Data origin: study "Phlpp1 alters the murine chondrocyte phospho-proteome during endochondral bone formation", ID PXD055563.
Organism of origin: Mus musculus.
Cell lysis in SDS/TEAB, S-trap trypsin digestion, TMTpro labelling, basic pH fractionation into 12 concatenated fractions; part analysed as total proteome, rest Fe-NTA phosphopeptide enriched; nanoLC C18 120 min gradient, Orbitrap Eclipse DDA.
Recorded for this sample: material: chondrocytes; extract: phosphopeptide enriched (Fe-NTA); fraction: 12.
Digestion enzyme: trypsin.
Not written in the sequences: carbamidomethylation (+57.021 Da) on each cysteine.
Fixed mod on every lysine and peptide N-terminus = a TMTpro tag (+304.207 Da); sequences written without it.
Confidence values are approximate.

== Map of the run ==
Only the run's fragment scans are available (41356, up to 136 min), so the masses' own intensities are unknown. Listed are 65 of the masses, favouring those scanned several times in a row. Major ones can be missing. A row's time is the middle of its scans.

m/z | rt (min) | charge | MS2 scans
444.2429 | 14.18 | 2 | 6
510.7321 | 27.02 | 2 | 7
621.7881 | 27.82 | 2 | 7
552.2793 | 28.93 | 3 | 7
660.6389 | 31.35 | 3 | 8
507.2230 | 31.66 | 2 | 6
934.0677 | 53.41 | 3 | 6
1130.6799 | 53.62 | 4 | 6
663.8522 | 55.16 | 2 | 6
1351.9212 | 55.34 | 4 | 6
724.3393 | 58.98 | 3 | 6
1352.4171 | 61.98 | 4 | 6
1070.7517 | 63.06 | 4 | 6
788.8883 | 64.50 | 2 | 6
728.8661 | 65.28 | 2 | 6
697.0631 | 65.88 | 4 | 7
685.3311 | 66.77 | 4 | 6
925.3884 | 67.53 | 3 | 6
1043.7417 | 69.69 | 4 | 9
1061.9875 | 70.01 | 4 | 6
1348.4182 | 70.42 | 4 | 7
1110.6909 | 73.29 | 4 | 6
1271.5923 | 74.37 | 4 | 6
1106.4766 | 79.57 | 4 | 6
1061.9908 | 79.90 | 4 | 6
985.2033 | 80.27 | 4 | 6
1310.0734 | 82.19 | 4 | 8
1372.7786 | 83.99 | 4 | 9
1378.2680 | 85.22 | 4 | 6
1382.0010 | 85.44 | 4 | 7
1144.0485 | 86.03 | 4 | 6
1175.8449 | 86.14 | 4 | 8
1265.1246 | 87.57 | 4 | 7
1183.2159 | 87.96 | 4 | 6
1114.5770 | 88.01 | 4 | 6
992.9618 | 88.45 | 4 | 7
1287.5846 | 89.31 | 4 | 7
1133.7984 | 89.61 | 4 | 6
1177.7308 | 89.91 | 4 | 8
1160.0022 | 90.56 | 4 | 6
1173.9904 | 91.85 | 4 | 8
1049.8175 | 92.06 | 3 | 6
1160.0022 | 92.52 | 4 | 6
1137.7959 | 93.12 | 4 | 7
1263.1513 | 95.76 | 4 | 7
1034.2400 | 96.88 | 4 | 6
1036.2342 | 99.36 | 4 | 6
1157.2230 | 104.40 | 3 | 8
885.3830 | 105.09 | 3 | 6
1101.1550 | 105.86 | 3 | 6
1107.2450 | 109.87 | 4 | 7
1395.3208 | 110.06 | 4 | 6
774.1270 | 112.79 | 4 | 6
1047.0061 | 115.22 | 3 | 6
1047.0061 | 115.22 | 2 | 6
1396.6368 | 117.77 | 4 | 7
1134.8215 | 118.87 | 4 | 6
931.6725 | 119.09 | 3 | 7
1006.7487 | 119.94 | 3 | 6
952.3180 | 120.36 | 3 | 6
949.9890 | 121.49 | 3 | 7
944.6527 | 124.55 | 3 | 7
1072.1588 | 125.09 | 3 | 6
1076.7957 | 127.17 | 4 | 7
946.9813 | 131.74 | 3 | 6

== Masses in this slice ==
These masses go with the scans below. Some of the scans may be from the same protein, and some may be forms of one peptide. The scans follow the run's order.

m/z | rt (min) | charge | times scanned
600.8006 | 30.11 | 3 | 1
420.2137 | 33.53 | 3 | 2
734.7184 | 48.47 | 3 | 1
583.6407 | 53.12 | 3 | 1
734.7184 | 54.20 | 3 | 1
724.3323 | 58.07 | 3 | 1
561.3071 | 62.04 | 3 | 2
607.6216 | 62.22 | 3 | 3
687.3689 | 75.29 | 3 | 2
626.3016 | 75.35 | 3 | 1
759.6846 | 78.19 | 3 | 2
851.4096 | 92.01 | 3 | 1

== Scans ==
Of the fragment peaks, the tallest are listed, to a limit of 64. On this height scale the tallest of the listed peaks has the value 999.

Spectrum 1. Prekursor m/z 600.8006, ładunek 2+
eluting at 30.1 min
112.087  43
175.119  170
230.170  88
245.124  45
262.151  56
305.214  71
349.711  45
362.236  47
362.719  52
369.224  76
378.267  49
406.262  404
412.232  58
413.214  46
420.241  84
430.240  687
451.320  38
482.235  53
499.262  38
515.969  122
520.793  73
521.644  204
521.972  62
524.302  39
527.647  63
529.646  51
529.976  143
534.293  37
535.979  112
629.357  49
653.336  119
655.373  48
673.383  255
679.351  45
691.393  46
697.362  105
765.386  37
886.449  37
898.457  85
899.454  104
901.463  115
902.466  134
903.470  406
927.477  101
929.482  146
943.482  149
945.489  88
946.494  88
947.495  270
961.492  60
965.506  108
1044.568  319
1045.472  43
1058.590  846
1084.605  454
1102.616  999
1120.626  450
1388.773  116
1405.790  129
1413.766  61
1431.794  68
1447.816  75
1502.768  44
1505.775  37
Best match: TPTS[+79.9663]PASR
ID confidence: 90%
Also possible: none
From: Proline and serine-rich protein 2 (Proser2, Q8C5R2)
Annotation: 112.087 -> imm R-NH3, 175.119 -> y1, 245.124 -> y2-NH3, 262.151 -> y2, 305.214 -> intact tag, 378.267 -> a1, 406.262 -> b1, 412.232 -> y4-H2O, 413.214 -> y4-NH3, 430.240 -> y4, 499.262 -> y5-H3PO4, 673.383 -> b4-H3PO4, 697.362 -> y7-H3PO4

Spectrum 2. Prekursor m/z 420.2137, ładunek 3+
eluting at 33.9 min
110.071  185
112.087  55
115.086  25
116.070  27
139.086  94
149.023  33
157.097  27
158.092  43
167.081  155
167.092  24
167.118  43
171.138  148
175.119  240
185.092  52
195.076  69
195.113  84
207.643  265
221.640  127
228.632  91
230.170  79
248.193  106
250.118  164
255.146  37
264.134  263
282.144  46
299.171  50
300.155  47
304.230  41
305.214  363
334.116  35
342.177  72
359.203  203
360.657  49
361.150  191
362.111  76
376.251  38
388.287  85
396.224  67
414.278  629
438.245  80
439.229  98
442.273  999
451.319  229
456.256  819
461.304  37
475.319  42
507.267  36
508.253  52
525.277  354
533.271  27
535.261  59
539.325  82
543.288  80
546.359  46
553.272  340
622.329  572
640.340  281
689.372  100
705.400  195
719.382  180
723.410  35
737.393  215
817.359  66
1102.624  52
Best match: HPPS[+79.9663]PPSR
ID confidence: 99%
Also possible: none
From: Platelet endothelial aggregation receptor 1 (Pear1, Q8VIK5)
Annotation: 110.071 -> imm H, 112.087 -> imm R-NH3, 157.097 -> int(PS-CO), 158.092 -> y1-NH3, 167.081 -> int(PS-H2O), 167.118 -> int(PP-CO), 175.119 -> y1, 185.092 -> int(PS), 195.113 -> int(PP), 221.640 -> b1 2+, 228.632 -> y4 2+, 264.134 -> int(PPS-H2O), 282.144 -> int(PPS), 305.214 -> intact tag, 342.177 -> y3-NH3, 359.203 -> y3, 360.657 -> y6 2+, 362.111 -> int(PPS[+79.9663]), 414.278 -> a1, 438.245 -> y4-H2O, 439.229 -> y4-NH3, 442.273 -> b1, 456.256 -> y4, 525.277 -> y5-H3PO4, 539.325 -> b2, 622.329 -> y6-H3PO4, 705.400 -> b4-H3PO4, 719.382 -> y7-H3PO4, 817.359 -> y7

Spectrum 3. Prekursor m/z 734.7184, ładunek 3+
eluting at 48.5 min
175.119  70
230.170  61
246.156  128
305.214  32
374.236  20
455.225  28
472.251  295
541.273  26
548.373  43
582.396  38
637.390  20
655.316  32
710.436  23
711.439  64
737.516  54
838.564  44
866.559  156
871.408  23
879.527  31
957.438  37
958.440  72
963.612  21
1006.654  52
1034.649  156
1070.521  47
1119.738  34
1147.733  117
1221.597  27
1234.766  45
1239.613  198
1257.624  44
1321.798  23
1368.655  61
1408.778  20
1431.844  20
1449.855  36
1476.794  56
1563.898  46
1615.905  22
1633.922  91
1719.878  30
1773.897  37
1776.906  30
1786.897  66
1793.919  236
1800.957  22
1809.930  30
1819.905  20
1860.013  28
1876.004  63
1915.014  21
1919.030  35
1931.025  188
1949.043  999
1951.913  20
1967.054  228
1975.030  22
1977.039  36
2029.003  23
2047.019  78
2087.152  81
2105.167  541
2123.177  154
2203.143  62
Best match: KEPAISSQNS[+79.9663]PEAR
ID confidence: 99%
Also possible: none
From: Transcription elongation factor A protein 1 (Tcea1, P10711)
Annotation: 175.119 -> y1, 246.156 -> y2, 305.214 -> intact tag, 455.225 -> y4-NH3, 472.251 -> y4, 541.273 -> y5-H3PO4, 655.316 -> y6-H3PO4, 737.516 -> b1, 838.564 -> a2, 866.559 -> b2, 957.438 -> y9-H3PO4, 963.612 -> b3, 1006.654 -> a4, 1034.649 -> b4, 1070.521 -> y10-H3PO4, 1119.738 -> a5, 1147.733 -> b5, 1234.766 -> b6, 1321.798 -> b7, 1431.844 -> b8-H2O, 1449.855 -> b8, 1563.898 -> b9, 1809.930 -> b11-H2O

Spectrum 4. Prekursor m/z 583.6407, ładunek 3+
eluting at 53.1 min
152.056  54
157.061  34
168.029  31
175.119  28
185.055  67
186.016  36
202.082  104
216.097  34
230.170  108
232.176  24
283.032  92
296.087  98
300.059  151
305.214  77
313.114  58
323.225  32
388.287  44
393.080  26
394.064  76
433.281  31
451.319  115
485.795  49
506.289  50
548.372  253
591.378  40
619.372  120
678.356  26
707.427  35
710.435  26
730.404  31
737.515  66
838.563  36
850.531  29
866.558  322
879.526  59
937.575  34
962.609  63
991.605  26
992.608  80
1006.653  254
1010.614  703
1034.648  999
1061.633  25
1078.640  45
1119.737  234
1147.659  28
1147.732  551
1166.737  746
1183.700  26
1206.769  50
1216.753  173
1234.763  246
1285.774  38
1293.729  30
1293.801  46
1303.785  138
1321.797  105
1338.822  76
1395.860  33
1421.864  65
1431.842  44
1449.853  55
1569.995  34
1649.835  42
Relative to scan 3, the neutral mass is about 453.23 Da lighter. Recurring here: scan 3's b1, b2, b4, b5, b6, b7 and b8.
Best match: KEPAISSQNS[+79.9663]
ID confidence: 99%
Also possible: none
From: Transcription elongation factor A protein 1 (Tcea1, P10711)
Annotation: 186.016 -> y1, 202.082 -> y2-H3PO4, 216.097 -> int(SQ), 283.032 -> y2-NH3, 300.059 -> y2, 305.214 -> intact tag, 737.515 -> b1, 838.563 -> a2, 866.558 -> b2, 1006.653 -> a4, 1034.648 -> b4, 1119.737 -> a5, 1147.732 -> b5, 1206.769 -> a6, 1216.753 -> b6-H2O, 1234.763 -> b6, 1293.801 -> a7, 1303.785 -> b7-H2O, 1321.797 -> b7, 1421.864 -> a8, 1431.842 -> b8-H2O, 1449.853 -> b8

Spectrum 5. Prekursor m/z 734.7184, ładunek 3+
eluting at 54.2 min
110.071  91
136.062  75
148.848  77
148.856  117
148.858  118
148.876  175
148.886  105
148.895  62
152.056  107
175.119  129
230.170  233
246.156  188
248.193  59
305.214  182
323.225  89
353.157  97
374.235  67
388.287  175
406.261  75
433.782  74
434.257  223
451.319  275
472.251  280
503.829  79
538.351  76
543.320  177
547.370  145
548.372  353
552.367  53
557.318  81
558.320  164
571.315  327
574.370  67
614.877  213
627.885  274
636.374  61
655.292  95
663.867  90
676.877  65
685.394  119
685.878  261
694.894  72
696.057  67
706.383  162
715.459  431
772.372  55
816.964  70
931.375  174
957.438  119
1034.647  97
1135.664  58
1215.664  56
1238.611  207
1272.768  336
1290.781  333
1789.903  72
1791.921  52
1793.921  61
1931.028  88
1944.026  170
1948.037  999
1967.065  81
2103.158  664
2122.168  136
The same precursor as scan 3, but 6 min later. The peaks in common include that scan's b4, y1, y2 and y4.
Best match: KEPAISSQNS[+79.9663]PEAR
ID confidence: 60%
Also possible: KEPAIS[+79.9663]SQNSPEAR 15%; KEPAISS[+79.9663]QNSPEAR 15%
The fragments leave the site open.
From: Transcription elongation factor A protein 1 (Tcea1, P10711)
Annotation under the best match: 175.119 -> y1, 246.156 -> y2, 305.214 -> intact tag, 433.782 -> b2 2+, 472.251 -> y4, 574.370 -> b5 2+, 816.964 -> b10-H3PO4 2+, 957.438 -> y9-H3PO4, 1034.647 -> b4, 1238.611 -> y12-H3PO4

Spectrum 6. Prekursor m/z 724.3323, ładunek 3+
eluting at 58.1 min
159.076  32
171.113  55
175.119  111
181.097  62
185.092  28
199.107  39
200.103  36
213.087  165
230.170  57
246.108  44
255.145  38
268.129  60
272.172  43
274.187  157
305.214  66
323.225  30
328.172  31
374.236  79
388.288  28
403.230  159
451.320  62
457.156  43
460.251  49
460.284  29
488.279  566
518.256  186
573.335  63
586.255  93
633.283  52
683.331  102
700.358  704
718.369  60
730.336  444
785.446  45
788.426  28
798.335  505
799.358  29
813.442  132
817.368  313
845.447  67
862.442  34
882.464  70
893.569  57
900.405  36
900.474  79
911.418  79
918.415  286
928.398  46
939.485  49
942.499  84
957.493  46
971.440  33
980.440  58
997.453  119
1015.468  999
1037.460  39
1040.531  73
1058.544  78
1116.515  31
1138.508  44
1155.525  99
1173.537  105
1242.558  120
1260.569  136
Best match: S[+79.9663]NPDISGTPTSPDDEVR
ID confidence: 99%
Also possible: none
From: Dedicator of cytokinesis protein 7 (Dock7, Q8R1A4)
Annotation: 159.076 -> int(GT), 171.113 -> int(TP-CO), 175.119 -> y1, 181.097 -> int(TP-H2O), 185.092 -> int(SP), 199.107 -> int(TP), 213.087 -> int(PD), 246.108 -> int(SGT), 274.187 -> y2, 305.214 -> intact tag, 403.230 -> y3, 457.156 -> int(PDDE), 488.279 -> b2-H3PO4, 518.256 -> y4, 586.255 -> b2, 633.283 -> y5, 700.358 -> b4-H3PO4, 730.336 -> y6, 798.335 -> b4, 799.358 -> y7-H2O, 813.442 -> b5-H3PO4, 817.368 -> y7, 900.405 -> y8-H2O, 900.474 -> b6-H3PO4, 911.418 -> b5, 918.415 -> y8, 957.493 -> b7-H3PO4, 980.440 -> b6-H2O, 997.453 -> y9-H2O, 1015.468 -> y9, 1037.460 -> b7-H2O, 1058.544 -> b8-H3PO4, 1116.515 -> y10, 1138.508 -> b8-H2O, 1155.525 -> y11-H2O, 1173.537 -> y11, 1242.558 -> y12-H2O, 1260.569 -> y12

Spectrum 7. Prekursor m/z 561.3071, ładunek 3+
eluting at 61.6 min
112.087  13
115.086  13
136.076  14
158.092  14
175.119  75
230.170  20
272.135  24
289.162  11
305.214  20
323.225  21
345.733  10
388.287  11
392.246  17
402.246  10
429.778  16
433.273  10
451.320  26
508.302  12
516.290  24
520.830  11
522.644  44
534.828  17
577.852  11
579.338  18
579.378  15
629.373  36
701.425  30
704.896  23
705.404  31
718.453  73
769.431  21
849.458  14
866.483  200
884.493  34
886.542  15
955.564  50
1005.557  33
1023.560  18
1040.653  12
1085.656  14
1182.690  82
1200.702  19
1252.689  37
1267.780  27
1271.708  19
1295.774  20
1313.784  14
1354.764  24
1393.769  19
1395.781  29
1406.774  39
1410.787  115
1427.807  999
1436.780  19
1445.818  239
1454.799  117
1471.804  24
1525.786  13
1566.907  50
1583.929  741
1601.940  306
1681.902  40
Best match: SAVRPAS[+79.9663]LNLNR
ID confidence: 99%
Also possible: none
From: Dedicator of cytokinesis protein 7 (Dock7, Q8R1A4)
Annotation: 112.087 -> imm R-NH3, 158.092 -> y1-NH3, 175.119 -> y1, 272.135 -> y2-NH3, 289.162 -> y2, 305.214 -> intact tag, 392.246 -> b1, 402.246 -> y3, 516.290 -> y4, 534.828 -> b8-H3PO4 2+, 629.373 -> y5, 701.425 -> b4-NH3, 718.453 -> b4, 769.431 -> y7-H3PO4, 866.483 -> y8-H3PO4, 886.542 -> b6, 955.564 -> b7-H3PO4, 1182.690 -> b9-H3PO4, 1295.774 -> b10-H3PO4, 1681.902 -> precursor

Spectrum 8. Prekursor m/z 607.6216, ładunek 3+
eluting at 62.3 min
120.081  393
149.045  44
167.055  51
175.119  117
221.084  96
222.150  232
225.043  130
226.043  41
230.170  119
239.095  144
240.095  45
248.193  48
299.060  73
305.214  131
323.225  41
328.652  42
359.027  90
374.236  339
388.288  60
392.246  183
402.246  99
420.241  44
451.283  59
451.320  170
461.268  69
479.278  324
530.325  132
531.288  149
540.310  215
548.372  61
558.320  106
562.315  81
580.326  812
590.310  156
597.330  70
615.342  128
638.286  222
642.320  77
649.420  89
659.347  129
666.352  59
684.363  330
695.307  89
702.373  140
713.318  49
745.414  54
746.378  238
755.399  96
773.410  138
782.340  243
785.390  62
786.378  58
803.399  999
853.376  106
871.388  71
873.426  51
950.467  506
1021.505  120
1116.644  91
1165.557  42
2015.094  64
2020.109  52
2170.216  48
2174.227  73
Best match: S[+79.9663]PSGSAFGSQENLR
ID confidence: 90%
Also possible: SPS[+79.9663]GSAFGSQENLR 10%
The fragments leave the site open.
From: Dedicator of cytokinesis protein 7 (Dock7, Q8R1A4)
Annotation under the best match: 120.081 -> imm F, 175.119 -> y1, 305.214 -> intact tag, 402.246 -> y3, 531.288 -> y4, 558.320 -> b3-H3PO4, 615.342 -> b4-H3PO4, 638.286 -> b3-H2O, 642.320 -> y5-NH3, 659.347 -> y5, 695.307 -> b4-H2O, 702.373 -> b5-H3PO4, 713.318 -> b4, 746.378 -> y6, 773.410 -> b6-H3PO4, 782.340 -> b5-H2O, 785.390 -> y7-H2O, 786.378 -> y7-NH3, 803.399 -> y7, 853.376 -> b6-H2O, 871.388 -> b6, 950.467 -> y8, 1021.505 -> y9, 1165.557 -> y11

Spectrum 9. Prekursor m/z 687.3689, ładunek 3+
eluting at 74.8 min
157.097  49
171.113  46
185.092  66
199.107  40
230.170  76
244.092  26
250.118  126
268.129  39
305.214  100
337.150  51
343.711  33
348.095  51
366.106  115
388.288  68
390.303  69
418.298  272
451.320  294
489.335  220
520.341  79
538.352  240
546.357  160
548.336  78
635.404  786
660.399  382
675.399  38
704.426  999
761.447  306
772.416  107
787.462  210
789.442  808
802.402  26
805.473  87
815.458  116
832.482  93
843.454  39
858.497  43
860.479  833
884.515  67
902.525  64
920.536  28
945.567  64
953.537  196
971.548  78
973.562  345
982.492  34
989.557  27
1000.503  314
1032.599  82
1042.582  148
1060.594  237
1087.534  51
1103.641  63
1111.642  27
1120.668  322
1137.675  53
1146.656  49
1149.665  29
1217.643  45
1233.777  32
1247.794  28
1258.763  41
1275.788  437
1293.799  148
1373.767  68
Best match: LAGNEALSPTS[+79.9663]PSK
ID confidence: 99%
Also possible: none
From: Proline and serine-rich protein 2 (Proser2, Q8C5R2)
Annotation: 157.097 -> int(SP-CO), 171.113 -> int(PT-CO), 185.092 -> int(SP), 199.107 -> int(PT), 244.092 -> int(NE), 305.214 -> intact tag, 348.095 -> int(PTS[+79.9663]-H2O), 366.106 -> int(PTS[+79.9663]), 390.303 -> a1, 418.298 -> b1, 451.320 -> y1, 489.335 -> b2, 520.341 -> y2-H2O, 538.352 -> y2, 546.357 -> b3, 635.404 -> y3, 660.399 -> b4, 704.426 -> y4-H3PO4, 761.447 -> a5, 772.416 -> b5-NH3, 789.442 -> b5, 802.402 -> y4, 805.473 -> y5-H3PO4, 832.482 -> a6, 843.454 -> b6-NH3, 860.479 -> b6, 902.525 -> y6-H3PO4, 945.567 -> a7, 973.562 -> b7, 982.492 -> y6-H2O, 989.557 -> y7-H3PO4, 1000.503 -> y6, 1032.599 -> a8, 1042.582 -> b8-H2O, 1060.594 -> b8, 1087.534 -> y7

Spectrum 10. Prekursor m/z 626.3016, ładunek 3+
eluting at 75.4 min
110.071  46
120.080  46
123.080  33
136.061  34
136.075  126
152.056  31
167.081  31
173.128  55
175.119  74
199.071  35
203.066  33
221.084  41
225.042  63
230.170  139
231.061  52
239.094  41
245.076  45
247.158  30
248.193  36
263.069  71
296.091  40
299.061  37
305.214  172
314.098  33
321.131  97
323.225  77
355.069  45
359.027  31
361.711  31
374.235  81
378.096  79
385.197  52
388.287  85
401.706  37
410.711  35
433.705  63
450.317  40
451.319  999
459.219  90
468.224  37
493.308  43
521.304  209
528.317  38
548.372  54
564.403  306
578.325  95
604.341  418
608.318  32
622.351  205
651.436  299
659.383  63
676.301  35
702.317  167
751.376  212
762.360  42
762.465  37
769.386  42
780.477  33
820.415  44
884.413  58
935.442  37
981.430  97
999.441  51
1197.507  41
Best match: S[+79.9663]FTM[+15.9949]DDESLK
ID confidence: 98%
Also possible: none
From: Proline and serine-rich protein 2 (Proser2, Q8C5R2)
Annotation: 120.080 -> imm F, 203.066 -> int(DD-CO), 231.061 -> int(DD), 245.076 -> int(DE), 263.069 -> int(M[+15.9949]D), 305.214 -> intact tag, 378.096 -> int(M[+15.9949]DD), 451.319 -> y1, 521.304 -> b2-H3PO4, 564.403 -> y2, 622.351 -> b3-H3PO4, 651.436 -> y3, 702.317 -> b3-H2O, 762.465 -> y4-H2O, 769.386 -> b4-H3PO4, 780.477 -> y4, 884.413 -> b5-H3PO4, 999.441 -> b6-H3PO4

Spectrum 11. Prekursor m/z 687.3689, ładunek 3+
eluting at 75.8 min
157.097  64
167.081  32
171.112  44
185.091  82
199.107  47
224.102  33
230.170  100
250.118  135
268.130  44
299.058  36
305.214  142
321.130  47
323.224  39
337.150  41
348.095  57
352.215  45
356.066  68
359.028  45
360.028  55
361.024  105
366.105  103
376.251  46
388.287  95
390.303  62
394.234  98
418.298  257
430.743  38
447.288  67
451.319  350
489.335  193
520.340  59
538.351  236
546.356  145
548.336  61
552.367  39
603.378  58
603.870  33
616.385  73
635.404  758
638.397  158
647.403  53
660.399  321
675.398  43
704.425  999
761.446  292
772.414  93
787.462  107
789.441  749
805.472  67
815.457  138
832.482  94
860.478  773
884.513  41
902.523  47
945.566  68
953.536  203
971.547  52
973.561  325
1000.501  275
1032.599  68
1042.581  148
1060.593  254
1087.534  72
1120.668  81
Same precursor as scan 9. Recurring here: that scan's b6, b7, b8, y1, y2, y3, y6 and y7.
Best match: LAGNEALSPTS[+79.9663]PSK
ID confidence: 98%
Also possible: none
From: Proline and serine-rich protein 2 (Proser2, Q8C5R2)
Annotation: 157.097 -> int(SP-CO), 167.081 -> int(SP-H2O), 171.112 -> int(PT-CO), 185.091 -> int(SP), 199.107 -> int(PT), 305.214 -> intact tag, 348.095 -> int(PTS[+79.9663]-H2O), 366.105 -> int(PTS[+79.9663]), 390.303 -> a1, 418.298 -> b1, 451.319 -> y1, 489.335 -> b2, 520.340 -> y2-H2O, 538.351 -> y2, 546.356 -> b3, 635.404 -> y3, 660.399 -> b4, 704.425 -> y4-H3PO4, 761.446 -> a5, 772.414 -> b5-NH3, 789.441 -> b5, 805.472 -> y5-H3PO4, 832.482 -> a6, 860.478 -> b6, 902.523 -> y6-H3PO4, 945.566 -> a7, 973.561 -> b7, 1000.501 -> y6, 1032.599 -> a8, 1042.581 -> b8-H2O, 1060.593 -> b8, 1087.534 -> y7

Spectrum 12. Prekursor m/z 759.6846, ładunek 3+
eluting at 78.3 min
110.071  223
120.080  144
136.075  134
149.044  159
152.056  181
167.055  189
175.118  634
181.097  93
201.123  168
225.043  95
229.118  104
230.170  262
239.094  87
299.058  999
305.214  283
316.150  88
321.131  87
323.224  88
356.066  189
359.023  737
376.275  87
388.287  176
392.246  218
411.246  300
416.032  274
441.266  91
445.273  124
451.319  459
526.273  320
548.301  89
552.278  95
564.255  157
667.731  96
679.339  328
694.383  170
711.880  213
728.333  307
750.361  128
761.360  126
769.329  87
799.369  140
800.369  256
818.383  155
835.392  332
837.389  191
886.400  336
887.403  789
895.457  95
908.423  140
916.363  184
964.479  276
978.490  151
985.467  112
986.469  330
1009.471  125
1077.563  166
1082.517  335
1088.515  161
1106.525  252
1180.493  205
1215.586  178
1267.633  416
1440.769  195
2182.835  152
Best match: SS[+79.9663]SMSSIDLVSASDDVHR
ID confidence: 35%
Also possible: SSS[+79.9663]MSSIDLVSASDDVHR 35%; SSSMS[+79.9663]SIDLVSASDDVHR 20%; SSSMSS[+79.9663]IDLVSASDDVHR 10%
The fragments leave the site open.
From: Ceramide transfer protein (Cert1, Q9EQG9)
Annotation under the best match: 110.071 -> imm H, 175.118 -> y1, 305.214 -> intact tag, 316.150 -> int(SID), 392.246 -> b1, 411.246 -> y3, 526.273 -> y4, 548.301 -> b3-H3PO4, 679.339 -> b4-H3PO4, 728.333 -> y6, 799.369 -> y7, 886.400 -> y8, 985.467 -> y9

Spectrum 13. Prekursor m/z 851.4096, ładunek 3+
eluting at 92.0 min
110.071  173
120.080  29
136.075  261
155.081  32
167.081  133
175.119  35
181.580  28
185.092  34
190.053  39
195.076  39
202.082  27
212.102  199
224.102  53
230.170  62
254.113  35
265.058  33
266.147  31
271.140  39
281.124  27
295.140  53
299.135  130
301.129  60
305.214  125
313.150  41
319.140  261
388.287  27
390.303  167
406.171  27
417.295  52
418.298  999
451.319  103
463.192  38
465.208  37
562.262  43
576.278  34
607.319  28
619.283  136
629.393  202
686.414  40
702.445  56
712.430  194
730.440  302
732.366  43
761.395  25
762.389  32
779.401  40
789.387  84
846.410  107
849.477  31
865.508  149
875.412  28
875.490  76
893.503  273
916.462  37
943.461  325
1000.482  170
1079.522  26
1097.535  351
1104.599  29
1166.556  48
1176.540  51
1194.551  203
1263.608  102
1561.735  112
Best match: LPNTYPNSPS[+79.9663]PGPGGLGGSVHY
ID confidence: 60%
Also possible: LPNTYPNS[+79.9663]PSPGPGGLGGSVHY 40%
The fragments leave the site open.
From: Dedicator of cytokinesis protein 7 (Dock7, Q8R1A4)
Annotation under the best match: 110.071 -> imm H, 136.075 -> imm Y, 155.081 -> int(PG), 167.081 -> int(SP-H2O), 185.092 -> int(SP), 202.082 -> int(NS), 212.102 -> int(PN), 265.058 -> int(PS[+79.9663]), 281.124 -> int(PNS-H2O), 295.140 -> int(PNT-H2O), 299.135 -> int(PNS), 301.129 -> y2-H2O, 305.214 -> intact tag, 313.150 -> int(PNT), 319.140 -> y2, 390.303 -> a1, 418.298 -> b1, 562.262 -> y5, 619.283 -> y6, 629.393 -> b3, 702.445 -> a4, 712.430 -> b4-H2O, 730.440 -> b4, 732.366 -> y7, 789.387 -> y8, 846.410 -> y9, 865.508 -> a5, 875.490 -> b5-H2O, 893.503 -> b5, 943.461 -> y10, 1000.482 -> y11, 1079.522 -> y12-H2O, 1097.535 -> y12, 1104.599 -> b7, 1166.556 -> y13-H3PO4, 1263.608 -> y14-H3PO4, 1561.735 -> y17-H3PO4

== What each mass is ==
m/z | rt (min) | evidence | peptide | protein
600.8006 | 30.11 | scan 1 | TPTS[+79.9663]PASR | Proser2
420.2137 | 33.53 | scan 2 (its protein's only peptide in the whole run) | HPPS[+79.9663]PPSR | Pear1 (rests on one peptide)
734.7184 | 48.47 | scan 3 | KEPAISSQNS[+79.9663]PEAR | Tcea1
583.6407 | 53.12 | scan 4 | KEPAISSQNS[+79.9663] | Tcea1
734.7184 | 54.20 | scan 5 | KEPAISSQNS[+79.9663]PEAR (site uncertain) | Tcea1
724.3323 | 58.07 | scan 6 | S[+79.9663]NPDISGTPTSPDDEVR | Dock7
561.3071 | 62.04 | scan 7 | SAVRPAS[+79.9663]LNLNR | Dock7
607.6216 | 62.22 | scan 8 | S[+79.9663]PSGSAFGSQENLR (site uncertain) | Dock7
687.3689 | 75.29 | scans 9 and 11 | LAGNEALSPTS[+79.9663]PSK | Proser2
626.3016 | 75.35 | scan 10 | S[+79.9663]FTM[+15.9949]DDESLK | Proser2
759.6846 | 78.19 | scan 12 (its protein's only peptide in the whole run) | SS[+79.9663]SMSSIDLVSASDDVHR (site uncertain) | Cert1 (rests on one peptide)
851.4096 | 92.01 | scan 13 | LPNTYPNSPS[+79.9663]PGPGGLGGSVHY (site uncertain) | Dock7

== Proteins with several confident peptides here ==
- Scans 1, 9, 10 and 11: 3 peptides of Proline and serine-rich protein 2 (Proser2, Q8C5R2). These scans cover residues 43-52, 213-226 and 235-242 of its 471 residues.
- Scans 3, 4 and 5: 2 peptides of Transcription elongation factor A protein 1 (Tcea1, P10711). These scans cover residues 91-104 of its 301 residues.
- Scans 6, 7, 8 and 13: 4 peptides of Dedicator of cytokinesis protein 7 (Dock7, Q8R1A4). These scans cover residues 855-876, 882-893, 900-916 and 1420-1433 of its 2130 residues.